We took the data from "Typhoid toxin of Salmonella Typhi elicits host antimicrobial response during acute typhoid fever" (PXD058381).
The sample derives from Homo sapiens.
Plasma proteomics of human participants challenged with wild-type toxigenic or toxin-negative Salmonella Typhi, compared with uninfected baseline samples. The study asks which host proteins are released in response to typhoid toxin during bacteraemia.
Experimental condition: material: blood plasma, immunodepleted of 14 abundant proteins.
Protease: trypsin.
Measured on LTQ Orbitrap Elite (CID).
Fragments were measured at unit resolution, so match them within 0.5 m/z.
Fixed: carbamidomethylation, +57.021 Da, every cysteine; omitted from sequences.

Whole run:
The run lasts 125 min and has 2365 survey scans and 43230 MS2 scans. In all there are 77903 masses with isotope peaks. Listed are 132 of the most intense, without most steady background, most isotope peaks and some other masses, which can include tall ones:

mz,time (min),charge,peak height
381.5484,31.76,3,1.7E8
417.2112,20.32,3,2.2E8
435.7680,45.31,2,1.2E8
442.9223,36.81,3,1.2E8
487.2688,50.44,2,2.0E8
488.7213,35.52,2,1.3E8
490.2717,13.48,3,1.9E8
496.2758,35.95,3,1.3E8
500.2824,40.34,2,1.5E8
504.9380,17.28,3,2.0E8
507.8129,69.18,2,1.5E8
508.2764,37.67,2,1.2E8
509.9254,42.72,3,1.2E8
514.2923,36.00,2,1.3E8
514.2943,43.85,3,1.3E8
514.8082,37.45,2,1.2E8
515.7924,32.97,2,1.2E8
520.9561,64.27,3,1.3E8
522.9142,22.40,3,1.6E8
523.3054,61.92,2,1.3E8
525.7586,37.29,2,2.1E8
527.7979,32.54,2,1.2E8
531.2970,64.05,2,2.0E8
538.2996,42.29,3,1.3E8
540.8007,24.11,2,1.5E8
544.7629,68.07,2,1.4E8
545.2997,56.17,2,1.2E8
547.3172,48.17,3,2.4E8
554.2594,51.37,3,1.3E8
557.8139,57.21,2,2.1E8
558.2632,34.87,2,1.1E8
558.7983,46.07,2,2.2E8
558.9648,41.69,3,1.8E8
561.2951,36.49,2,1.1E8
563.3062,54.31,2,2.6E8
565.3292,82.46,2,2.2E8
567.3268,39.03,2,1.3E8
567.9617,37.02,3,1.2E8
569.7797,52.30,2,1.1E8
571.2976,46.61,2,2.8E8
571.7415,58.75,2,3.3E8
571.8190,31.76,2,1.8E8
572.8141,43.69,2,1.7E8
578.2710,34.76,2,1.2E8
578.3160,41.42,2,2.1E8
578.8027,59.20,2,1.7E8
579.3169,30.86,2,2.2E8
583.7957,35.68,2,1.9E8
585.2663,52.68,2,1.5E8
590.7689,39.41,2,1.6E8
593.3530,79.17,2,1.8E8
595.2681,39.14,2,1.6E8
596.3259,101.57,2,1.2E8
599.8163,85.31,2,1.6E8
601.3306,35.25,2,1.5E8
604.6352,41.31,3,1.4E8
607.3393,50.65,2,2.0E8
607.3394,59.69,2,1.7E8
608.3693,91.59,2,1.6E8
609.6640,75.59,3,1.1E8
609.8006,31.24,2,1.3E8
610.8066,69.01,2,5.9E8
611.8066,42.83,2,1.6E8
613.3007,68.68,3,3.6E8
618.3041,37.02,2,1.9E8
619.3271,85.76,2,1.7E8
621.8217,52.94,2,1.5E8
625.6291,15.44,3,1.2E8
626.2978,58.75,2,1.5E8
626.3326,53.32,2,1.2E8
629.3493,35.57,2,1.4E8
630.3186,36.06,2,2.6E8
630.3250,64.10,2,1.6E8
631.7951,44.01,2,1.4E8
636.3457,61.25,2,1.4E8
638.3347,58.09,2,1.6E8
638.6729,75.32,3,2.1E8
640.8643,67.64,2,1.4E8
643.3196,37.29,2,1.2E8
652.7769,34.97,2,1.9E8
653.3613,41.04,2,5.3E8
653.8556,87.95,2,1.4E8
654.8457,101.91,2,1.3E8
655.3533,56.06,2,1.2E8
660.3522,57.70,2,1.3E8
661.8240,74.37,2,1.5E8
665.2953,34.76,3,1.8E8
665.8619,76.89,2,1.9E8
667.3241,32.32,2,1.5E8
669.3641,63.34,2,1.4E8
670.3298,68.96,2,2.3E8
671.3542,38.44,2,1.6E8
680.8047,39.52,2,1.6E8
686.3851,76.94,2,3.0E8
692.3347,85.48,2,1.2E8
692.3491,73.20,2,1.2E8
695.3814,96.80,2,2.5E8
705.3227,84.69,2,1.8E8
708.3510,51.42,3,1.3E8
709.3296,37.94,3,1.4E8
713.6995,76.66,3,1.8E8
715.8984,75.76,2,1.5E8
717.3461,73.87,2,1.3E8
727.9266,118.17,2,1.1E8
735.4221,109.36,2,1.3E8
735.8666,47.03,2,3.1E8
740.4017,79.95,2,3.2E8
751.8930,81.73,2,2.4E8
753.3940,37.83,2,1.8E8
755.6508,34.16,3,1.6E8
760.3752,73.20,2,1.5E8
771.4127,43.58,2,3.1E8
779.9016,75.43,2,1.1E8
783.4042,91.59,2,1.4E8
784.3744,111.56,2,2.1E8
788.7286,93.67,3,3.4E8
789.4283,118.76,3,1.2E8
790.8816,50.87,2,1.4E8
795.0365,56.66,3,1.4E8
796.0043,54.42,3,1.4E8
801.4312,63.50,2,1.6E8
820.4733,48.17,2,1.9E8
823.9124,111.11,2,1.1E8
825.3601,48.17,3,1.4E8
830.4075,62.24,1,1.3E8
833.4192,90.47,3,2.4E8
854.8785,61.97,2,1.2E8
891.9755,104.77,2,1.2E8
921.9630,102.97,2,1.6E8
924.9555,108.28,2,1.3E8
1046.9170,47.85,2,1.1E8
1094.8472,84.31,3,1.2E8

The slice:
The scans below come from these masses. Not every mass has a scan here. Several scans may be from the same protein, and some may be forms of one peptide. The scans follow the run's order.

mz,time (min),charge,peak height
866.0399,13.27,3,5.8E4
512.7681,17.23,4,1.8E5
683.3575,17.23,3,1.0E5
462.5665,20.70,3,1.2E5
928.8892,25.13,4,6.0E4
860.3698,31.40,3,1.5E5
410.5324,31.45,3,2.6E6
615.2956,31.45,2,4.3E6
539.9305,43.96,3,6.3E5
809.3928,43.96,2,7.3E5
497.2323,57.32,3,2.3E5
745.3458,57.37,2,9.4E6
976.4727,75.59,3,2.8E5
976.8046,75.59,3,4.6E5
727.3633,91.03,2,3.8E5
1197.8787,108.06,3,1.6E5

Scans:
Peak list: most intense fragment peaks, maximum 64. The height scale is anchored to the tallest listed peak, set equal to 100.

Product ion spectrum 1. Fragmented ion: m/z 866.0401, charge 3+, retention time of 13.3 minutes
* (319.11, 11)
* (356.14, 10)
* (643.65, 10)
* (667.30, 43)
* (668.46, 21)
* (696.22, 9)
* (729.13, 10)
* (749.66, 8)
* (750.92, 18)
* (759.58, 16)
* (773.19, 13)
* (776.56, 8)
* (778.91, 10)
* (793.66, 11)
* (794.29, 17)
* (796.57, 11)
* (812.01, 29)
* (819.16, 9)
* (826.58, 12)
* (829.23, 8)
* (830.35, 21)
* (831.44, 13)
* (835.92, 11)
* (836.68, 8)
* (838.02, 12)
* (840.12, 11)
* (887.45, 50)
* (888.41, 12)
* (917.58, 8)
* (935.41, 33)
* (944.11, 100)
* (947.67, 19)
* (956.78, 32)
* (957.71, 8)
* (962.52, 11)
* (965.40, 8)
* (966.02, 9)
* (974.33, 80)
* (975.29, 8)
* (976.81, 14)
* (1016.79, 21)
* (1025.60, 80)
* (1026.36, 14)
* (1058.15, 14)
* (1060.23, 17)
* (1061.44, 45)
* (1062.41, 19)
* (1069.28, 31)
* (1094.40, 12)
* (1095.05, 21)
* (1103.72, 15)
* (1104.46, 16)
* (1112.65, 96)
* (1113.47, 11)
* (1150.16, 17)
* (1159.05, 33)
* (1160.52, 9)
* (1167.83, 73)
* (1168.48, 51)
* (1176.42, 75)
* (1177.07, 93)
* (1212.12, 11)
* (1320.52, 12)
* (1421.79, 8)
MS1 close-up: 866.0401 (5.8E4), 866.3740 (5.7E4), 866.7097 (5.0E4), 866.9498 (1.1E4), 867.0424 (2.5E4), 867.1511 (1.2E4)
Ion assignments:
  319.11 y3
  667.30 y6
  830.35 y7
  887.45 y8
  974.33 y9
  1061.44 y10
  944.11 y19²⁺
  1025.60 y20²⁺
  1069.28 y21²⁺
  1112.65 y22²⁺
  1177.07 y23²⁺
  1176.42 b11
  1320.52 b13
  812.01 b16²⁺
  965.40 b19²⁺
  1058.15 b21²⁺
  1167.83 b23²⁺
  1159.05 b23-H2O²⁺
  356.14 b3-NH3 or b6²⁺
  668.46 y6 isotope
  831.44 y7 isotope
  888.41 y8 isotope
  975.29 y9 isotope
  1062.41 y10 isotope
Proposed sequence: SRQ(deam)SSYGQHGSGSSQSSGYGQYGSR
How sure: unlikely, 35%
Next best: SR(cit)QSSYGQHGSGSSQSSGYGQYGSR [unlikely, 35%]; SRQSSYGQ(deam)HGSGSSQSSGYGQYGSR [unlikely, 15%]; SRQSSYGQHGSGSSQ(deam)SSGYGQYGSR [unlikely, 5%]
Localization is not certain.
Protein: Filaggrin-2 (FLG2, Q5D862), a common contaminant

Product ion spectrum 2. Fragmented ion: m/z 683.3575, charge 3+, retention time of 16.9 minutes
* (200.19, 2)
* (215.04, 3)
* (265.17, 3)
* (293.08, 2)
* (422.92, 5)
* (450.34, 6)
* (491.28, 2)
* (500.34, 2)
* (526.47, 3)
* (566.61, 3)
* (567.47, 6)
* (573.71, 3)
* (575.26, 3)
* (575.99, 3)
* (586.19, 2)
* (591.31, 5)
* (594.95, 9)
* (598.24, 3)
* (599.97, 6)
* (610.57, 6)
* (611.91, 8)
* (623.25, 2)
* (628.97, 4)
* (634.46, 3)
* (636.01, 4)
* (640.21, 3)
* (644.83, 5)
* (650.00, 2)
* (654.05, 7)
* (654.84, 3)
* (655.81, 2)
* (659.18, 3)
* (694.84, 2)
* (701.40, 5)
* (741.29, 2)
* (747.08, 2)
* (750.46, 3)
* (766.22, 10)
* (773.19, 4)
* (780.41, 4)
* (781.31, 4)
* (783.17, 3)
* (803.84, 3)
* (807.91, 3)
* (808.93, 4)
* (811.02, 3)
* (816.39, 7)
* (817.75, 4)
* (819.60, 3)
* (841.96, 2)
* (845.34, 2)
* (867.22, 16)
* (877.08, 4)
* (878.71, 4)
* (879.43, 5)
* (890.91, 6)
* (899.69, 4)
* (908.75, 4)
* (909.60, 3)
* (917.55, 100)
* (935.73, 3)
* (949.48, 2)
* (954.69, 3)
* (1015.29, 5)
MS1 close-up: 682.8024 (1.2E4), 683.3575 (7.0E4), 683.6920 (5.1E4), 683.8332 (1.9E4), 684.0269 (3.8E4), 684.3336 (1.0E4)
Ion assignments:
  701.40 y12²⁺
  766.22 y13²⁺
  867.22 y15²⁺
  917.55 y16²⁺
  215.04 b2
Proposed sequence: TITTTEIM(ox)NKPEETAKPK
How sure: probable, 90%
Protein: Proteoglycan 4 (PRG4, Q92954)

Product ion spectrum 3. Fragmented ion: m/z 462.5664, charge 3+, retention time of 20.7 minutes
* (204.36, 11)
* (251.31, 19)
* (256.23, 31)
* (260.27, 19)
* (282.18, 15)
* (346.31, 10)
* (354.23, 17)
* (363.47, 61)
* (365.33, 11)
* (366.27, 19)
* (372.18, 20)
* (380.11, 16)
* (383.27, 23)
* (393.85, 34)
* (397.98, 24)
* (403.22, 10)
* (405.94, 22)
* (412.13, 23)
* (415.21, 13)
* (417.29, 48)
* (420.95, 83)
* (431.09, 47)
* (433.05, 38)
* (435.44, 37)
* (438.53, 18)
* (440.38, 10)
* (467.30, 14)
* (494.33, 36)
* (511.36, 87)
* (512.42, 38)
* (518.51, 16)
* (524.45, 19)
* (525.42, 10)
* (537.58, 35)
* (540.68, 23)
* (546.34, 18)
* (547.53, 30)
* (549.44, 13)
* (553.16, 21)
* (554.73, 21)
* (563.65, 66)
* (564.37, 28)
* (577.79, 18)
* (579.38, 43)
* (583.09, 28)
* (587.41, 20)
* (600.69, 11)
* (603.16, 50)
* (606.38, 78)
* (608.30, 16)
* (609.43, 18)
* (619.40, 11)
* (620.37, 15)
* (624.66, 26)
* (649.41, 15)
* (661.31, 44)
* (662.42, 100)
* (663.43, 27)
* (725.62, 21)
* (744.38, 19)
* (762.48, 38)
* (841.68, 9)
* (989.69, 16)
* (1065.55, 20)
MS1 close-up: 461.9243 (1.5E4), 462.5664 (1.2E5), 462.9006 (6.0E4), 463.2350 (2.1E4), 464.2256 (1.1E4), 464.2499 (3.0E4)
Ion assignments:
  260.27 y2
  511.36 y4
  256.23 y4²⁺
  725.62 y6
  363.47 y6²⁺
  420.95 y7²⁺
  417.29 b3
  546.34 b4
  661.31 b5
  762.48 b6
  438.53 b7²⁺
  563.65 b9²⁺
  620.37 b10²⁺
  494.33 y4-NH3
  744.38 b6-H2O
  512.42 y4 isotope
Proposed sequence: REMEDTLNHLK
How sure: confident, 99%
Protein: Insulin-like growth factor-binding protein 3 (IGFBP3, P17936)

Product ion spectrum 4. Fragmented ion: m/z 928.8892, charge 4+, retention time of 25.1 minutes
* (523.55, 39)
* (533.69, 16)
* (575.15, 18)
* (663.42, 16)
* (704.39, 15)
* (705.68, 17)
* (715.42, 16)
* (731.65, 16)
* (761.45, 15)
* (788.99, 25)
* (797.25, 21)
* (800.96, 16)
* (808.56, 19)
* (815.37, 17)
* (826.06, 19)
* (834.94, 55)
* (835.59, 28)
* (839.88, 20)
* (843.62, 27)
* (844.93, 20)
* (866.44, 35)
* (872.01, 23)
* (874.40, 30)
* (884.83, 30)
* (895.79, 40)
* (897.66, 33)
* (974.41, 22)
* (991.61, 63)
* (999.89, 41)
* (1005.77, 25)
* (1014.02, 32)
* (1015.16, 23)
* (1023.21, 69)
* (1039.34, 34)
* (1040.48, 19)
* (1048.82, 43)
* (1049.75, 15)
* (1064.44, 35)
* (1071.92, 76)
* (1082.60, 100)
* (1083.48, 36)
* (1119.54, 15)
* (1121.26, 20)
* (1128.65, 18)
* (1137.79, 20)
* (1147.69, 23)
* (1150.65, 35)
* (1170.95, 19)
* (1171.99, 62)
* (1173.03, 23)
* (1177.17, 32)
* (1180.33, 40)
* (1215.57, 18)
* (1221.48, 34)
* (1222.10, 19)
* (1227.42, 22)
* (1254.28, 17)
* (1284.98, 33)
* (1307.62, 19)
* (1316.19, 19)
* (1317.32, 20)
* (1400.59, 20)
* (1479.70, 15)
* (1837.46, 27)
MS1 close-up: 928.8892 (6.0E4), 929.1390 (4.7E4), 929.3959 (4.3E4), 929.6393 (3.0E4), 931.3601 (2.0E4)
Ion assignments:
  523.55 y5
  808.56 y7
  895.79 y8
  1023.21 y18²⁺
  1316.19 y24²⁺
  897.66 b10
  1082.60 b12
  834.94 b18²⁺
  991.61 b21²⁺
  1048.82 b22²⁺
  1177.17 b24²⁺
  1284.98 b26²⁺
  1064.44 b31³⁺
  1137.79 b33³⁺
  1128.65 y10-NH3
  826.06 b18-H2O²⁺
  1083.48 b12 isotope
Proposed sequence: GGQGHGCVSGGQPSGCGQPESNPCSQSYSQR(cit)GYGAR
How sure: possible, 55%
Next best: GGQGHGCVSGGQPSGCGQPESN(deam)PCSQSYSQRGYGAR [unlikely, 30%]; something else [unlikely, 15%]
Localization is not certain.
Protein: Filaggrin-2 (FLG2, Q5D862), a common contaminant

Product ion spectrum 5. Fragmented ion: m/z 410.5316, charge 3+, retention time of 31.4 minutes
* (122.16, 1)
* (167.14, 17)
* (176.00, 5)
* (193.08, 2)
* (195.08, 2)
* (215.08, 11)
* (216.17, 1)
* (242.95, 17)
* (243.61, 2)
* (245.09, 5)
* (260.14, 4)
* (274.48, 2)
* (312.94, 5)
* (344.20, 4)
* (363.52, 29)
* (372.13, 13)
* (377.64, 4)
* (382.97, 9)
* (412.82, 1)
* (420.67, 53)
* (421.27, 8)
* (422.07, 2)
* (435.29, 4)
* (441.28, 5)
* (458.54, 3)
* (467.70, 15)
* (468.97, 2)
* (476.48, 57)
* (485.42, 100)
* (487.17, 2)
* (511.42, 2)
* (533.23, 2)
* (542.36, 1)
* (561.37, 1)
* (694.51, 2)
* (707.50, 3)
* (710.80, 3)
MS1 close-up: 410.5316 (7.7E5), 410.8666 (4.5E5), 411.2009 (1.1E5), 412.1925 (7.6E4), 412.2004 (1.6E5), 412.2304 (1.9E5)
Against scan 3, this peptide measures about 156.10 Da lighter. The peaks in common include scan 3's y2, y6²⁺ and y7²⁺.
Ion assignments:
  260.14 y2
  312.94 y5²⁺
  363.52 y6²⁺
  420.67 y7²⁺
  485.42 y8²⁺
  707.50 y6-H2O
  372.13 b3-H2O
  242.95 b2-H2O or y6³⁺
  476.48 y8-H2O²⁺ or b8-H2O²⁺
Proposed sequence: EMEDTLNHLK
How sure: confident, 99%
Protein: Insulin-like growth factor-binding protein 3 (IGFBP3, P17936)

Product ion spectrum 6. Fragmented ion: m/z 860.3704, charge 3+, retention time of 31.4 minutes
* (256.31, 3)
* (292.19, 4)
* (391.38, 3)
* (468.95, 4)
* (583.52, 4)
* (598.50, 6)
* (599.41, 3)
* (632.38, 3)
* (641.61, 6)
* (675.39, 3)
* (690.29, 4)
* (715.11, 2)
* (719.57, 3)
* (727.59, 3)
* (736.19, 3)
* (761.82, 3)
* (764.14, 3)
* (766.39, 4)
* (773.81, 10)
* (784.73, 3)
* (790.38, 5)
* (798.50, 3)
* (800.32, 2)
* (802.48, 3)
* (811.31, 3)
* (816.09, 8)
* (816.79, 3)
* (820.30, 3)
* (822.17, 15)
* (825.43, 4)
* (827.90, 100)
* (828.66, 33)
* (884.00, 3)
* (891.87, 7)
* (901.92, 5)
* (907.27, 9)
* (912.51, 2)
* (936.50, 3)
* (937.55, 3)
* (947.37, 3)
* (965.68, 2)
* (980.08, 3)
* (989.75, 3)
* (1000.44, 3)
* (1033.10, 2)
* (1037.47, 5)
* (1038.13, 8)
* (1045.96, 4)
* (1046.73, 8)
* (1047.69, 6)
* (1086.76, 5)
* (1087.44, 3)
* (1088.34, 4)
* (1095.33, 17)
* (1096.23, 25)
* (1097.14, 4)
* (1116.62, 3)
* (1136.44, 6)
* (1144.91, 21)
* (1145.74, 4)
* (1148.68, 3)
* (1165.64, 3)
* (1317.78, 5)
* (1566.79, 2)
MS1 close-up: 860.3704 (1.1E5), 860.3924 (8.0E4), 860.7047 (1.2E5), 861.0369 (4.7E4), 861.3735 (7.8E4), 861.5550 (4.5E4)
Ion assignments:
  632.38 y10²⁺
  1566.79 y13
  1037.47 y17²⁺
  1095.33 y18²⁺
  1144.91 y19²⁺
  292.19 b2
  391.38 b3
  798.50 b6
  773.81 b13²⁺
  675.39 y6-H3PO4
  936.50 y8-H3PO4
  468.95 y8-H3PO4²⁺
  1165.64 y10-H3PO4
  583.52 y10-H3PO4²⁺
  907.27 y16-H3PO4²⁺
  1045.96 y18-H3PO4²⁺
  822.17 b14-NH3²⁺ or y7-H3PO4
  827.90 parent-H3PO4³⁺
Proposed sequence: YKVDYESQSTDTQNFSSES(ph)KR
How sure: possible, 60%
Next best: YKVDYESQSTDTQNFSS(ph)ESKR [unlikely, 25%]; YKVDYESQSTDTQNFS(ph)SESKR [unlikely, 10%]
Localization is not certain.
Protein: Insulin-like growth factor-binding protein 3 (IGFBP3, P17936)

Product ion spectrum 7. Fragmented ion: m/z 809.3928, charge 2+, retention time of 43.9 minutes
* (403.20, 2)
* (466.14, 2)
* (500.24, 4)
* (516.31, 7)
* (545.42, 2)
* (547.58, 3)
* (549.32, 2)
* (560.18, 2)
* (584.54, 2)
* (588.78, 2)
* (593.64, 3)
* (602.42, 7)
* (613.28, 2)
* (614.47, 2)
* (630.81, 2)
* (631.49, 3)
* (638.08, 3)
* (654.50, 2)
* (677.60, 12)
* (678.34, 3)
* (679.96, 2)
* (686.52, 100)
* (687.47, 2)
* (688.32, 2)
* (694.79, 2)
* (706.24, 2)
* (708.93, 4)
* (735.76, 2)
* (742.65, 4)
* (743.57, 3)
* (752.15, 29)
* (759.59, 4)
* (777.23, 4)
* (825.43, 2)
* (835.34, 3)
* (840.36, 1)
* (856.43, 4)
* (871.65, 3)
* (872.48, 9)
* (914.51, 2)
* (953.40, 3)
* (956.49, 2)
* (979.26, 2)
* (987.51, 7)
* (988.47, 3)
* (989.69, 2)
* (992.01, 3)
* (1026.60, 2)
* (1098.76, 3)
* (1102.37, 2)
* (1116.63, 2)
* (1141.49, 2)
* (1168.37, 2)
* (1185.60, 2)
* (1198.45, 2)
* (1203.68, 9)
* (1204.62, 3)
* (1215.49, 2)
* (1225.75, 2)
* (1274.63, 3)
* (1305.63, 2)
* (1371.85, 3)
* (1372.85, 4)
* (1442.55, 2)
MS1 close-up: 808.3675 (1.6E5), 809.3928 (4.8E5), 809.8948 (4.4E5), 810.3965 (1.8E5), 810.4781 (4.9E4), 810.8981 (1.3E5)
Ion assignments:
  403.20 y3
  516.31 y4
  631.49 y5
  759.59 y6
  872.48 y7
  1116.63 y9
  1203.68 y10
  602.42 y10²⁺
  1274.63 y11
  638.08 y11²⁺
  1371.85 y12
  686.52 y12²⁺
  752.15 y13²⁺
  1215.49 b11
  1098.76 y9-H2O
  1185.60 y10-H2O
  677.60 y12-H2O²⁺
  613.28 b6-H2O
  1204.62 y10 isotope
Proposed sequence: DMPASEDLQDLQKK
How sure: confident, 99%
Protein: Selenoprotein P (SELENOP, P49908)

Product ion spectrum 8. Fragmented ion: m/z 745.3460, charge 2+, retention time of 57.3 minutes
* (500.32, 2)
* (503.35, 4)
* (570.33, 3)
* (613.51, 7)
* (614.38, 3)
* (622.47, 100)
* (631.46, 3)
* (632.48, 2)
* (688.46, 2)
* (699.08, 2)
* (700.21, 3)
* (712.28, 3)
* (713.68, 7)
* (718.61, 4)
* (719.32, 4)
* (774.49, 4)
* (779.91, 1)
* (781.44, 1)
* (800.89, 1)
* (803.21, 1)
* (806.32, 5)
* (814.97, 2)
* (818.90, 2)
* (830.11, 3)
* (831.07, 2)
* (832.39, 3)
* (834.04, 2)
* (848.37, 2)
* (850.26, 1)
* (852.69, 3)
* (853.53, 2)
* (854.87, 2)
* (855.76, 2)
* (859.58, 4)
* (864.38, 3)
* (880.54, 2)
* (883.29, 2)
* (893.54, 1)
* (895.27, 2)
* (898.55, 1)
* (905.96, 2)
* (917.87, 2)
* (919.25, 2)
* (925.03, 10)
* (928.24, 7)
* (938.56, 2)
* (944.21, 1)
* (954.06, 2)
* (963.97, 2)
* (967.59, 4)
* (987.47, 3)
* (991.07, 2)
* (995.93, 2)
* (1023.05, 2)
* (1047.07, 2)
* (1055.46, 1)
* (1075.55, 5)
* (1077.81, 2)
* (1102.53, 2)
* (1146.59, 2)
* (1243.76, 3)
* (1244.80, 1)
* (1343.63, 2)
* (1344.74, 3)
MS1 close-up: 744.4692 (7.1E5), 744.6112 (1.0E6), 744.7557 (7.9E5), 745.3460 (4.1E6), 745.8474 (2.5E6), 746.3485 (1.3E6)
Against scan 7, the neutral mass is about 128.09 Da lighter. Shifted by that mass, divided by the ion's charge: scan 7's y5 to 503.35 (y4 here), y6 to 631.46 (y5 here), y10 to 1075.55 (y9 here), y12 to 1243.76 (y11 here), y12²⁺ to 622.47 (y11²⁺ here).
Ion assignments:
  503.35 y4
  631.46 y5
  1075.55 y9
  1243.76 y11
  622.47 y11²⁺
  987.47 b9
  1244.80 y11 isotope
Proposed sequence: DMPASEDLQDLQK
How sure: confident, 99%
Protein: Selenoprotein P (SELENOP, P49908)

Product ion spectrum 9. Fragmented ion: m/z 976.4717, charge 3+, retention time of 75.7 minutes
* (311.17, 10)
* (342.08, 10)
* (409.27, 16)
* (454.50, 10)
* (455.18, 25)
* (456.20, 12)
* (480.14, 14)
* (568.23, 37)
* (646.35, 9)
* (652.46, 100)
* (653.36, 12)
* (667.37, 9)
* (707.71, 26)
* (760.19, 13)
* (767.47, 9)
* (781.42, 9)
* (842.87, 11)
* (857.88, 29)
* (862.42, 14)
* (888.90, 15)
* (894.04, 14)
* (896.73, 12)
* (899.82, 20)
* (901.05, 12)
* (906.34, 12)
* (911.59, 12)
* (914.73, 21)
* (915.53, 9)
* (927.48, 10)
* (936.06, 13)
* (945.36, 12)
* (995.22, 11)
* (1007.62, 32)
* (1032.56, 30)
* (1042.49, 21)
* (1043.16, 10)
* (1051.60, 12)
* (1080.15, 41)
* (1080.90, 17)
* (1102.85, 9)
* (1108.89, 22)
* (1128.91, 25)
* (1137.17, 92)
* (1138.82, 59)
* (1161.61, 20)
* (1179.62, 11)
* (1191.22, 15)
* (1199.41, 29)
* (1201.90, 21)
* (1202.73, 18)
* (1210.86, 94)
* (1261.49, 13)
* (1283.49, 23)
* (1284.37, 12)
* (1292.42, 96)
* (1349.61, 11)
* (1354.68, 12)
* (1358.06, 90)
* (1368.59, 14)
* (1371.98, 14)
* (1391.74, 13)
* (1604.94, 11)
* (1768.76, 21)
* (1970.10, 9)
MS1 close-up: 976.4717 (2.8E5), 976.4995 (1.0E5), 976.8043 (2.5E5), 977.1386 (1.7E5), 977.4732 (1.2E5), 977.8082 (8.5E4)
Ion assignments:
  652.46 y6
  767.47 y7
  914.73 y8
  1042.49 y9
  707.71 y12²⁺
  857.88 y15²⁺
  1051.60 y19²⁺
  1080.15 y20²⁺
  1137.17 y21²⁺
  1210.86 y22²⁺
  1358.06 y24²⁺
  1007.62 b18²⁺
  1080.90 b19²⁺
  1138.82 b20²⁺
  1292.42 y23²⁺ or b23²⁺
  653.36 y6 isotope
Proposed sequence: NVMYFNGNSDASTIKENQFDPPIVAR
How sure: probable, 90%
Protein: Coagulation factor V (F5, P12259)

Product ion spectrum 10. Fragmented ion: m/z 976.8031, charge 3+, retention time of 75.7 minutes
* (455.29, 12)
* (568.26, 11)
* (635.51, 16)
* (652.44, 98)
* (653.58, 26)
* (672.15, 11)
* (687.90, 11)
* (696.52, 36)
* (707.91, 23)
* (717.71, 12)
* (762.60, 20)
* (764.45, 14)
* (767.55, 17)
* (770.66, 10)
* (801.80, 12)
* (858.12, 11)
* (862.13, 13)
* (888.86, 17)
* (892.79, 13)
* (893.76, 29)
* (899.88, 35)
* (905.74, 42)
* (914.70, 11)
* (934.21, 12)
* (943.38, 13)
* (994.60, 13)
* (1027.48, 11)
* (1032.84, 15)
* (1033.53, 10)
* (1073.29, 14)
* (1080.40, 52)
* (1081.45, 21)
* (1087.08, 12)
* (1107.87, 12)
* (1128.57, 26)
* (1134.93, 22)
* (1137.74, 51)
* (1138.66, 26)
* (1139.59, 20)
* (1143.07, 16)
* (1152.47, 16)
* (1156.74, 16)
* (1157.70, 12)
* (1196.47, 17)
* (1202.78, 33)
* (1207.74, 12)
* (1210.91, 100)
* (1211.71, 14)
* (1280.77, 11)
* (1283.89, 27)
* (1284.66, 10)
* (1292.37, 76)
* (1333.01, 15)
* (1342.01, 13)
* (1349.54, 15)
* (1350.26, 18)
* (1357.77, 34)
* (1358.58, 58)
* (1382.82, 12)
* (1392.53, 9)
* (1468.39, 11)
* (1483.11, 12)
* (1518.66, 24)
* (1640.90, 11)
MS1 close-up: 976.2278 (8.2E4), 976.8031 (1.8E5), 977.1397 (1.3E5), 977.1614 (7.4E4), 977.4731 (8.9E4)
Against scan 9, the neutral mass is about 0.99 Da heavier. Shared peaks include that scan's y6, y7, y8, y12²⁺, y20²⁺ and y22²⁺.
Ion assignments:
  652.44 y6
  767.55 y7
  914.70 y8
  707.91 y12²⁺
  764.45 y13²⁺
  1080.40 y20²⁺
  1137.74 y21²⁺
  1210.91 y22²⁺
  1358.58 y24²⁺
  905.74 y24³⁺
  1027.48 b9
  943.38 b17²⁺
  1342.01 b24²⁺
  1196.47 b11-NH3
  1292.37 y23²⁺ or b23²⁺
  653.58 y6 isotope
Proposed sequence: NVMYFNGNSDASTIKENQ(deam)FDPPIVAR
How sure: possible, 50%
Next best: NVMYFNGNSDASTIKEN(deam)QFDPPIVAR [unlikely, 25%]; NVMYFN(deam)GNSDASTIKENQFDPPIVAR [unlikely, 15%]
Localization is not certain.
Protein: Coagulation factor V (F5, P12259)

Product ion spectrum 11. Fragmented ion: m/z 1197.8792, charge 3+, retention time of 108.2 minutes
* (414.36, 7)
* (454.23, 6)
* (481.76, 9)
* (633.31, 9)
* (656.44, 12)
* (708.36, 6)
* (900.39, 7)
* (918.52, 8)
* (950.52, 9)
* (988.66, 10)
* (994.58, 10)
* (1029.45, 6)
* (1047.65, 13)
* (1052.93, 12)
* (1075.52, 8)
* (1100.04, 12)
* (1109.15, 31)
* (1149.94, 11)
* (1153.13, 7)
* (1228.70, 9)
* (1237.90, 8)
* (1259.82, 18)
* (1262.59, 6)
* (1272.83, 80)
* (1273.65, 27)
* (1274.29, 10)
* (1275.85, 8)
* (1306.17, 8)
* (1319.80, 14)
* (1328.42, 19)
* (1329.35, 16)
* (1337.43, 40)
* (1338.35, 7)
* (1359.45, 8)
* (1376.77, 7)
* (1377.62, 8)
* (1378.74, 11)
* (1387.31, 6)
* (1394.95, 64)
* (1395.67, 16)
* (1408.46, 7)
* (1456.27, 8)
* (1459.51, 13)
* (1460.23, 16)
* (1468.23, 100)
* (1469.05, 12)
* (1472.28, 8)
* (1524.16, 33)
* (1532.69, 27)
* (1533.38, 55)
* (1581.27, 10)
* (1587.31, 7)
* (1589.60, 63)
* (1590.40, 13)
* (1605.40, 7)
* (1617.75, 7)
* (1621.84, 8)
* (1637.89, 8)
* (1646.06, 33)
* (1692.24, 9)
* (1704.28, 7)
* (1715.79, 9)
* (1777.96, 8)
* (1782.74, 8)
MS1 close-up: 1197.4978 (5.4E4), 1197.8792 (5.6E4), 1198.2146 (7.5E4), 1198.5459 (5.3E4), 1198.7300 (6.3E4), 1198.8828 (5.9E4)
Ion assignments:
  633.31 y5
  994.58 y16²⁺
  1109.15 y18²⁺
  1272.83 y21²⁺
  1337.43 y22²⁺
  1394.95 y23²⁺
  1468.23 y24²⁺
  1532.69 y25²⁺
  1589.60 y26²⁺
  1646.06 y27²⁺
  414.36 b3
  656.44 b5
  918.52 b7
  1047.65 b8
  1378.74 b22²⁺
  1100.04 y18-H2O²⁺
  900.39 b7-H2O
  1228.70 b10-NH3
Proposed sequence: WNILEFDEPTENDAQCLTRPYYSDVDIMR selected as M+1
How sure: probable, 85%
Next best: something else [unlikely, 15%]
Protein: Coagulation factor V (F5, P12259)

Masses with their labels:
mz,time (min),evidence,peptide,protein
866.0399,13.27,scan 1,SRQ(deam)SSYGQHGSGSSQSSGYGQYGSR (site uncertain),"FLG2, a contaminant"
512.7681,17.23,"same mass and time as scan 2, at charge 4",TITTTEIM(ox)NKPEETAKPK,PRG4
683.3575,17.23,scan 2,TITTTEIM(ox)NKPEETAKPK,PRG4
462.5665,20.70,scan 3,REMEDTLNHLK,IGFBP3
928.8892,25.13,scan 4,GGQGHGCVSGGQPSGCGQPESNPCSQSYSQR(cit)GYGAR (site uncertain),"FLG2, a contaminant"
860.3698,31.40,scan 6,YKVDYESQSTDTQNFSSES(ph)KR (site uncertain),IGFBP3
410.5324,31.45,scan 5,EMEDTLNHLK,IGFBP3
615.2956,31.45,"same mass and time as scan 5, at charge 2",EMEDTLNHLK,IGFBP3
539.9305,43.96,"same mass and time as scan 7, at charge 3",DMPASEDLQDLQKK,SELENOP
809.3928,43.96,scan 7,DMPASEDLQDLQKK,SELENOP
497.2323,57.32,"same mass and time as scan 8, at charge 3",DMPASEDLQDLQK,SELENOP
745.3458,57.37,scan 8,DMPASEDLQDLQK,SELENOP
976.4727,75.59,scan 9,NVMYFNGNSDASTIKENQFDPPIVAR,F5
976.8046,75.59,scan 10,NVMYFNGNSDASTIKENQ(deam)FDPPIVAR (site uncertain),F5
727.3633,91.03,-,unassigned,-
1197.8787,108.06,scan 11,WNILEFDEPTENDAQCLTRPYYSDVDIMR selected as M+1,F5

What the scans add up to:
- Scans 1 and 4: 2 peptides of Filaggrin-2 (FLG2, Q5D862), a common contaminant. These scans cover residues 323-358 and 538-562 of its 2391 residues.
- Scans 3, 5 and 6: 3 peptides of Insulin-like growth factor-binding protein 3 (IGFBP3, P17936). These scans cover residues 186-206 and 215-225 of its 291 residues.
- Scans 7 and 8: 2 peptides of Selenoprotein P (SELENOP, P49908). These scans cover residues 262-275 of its 381 residues.
- Scans 9, 10 and 11: 2 peptides of Coagulation factor V (F5, P12259). These scans cover residues 485-513 and 2014-2039 of its 2224 residues.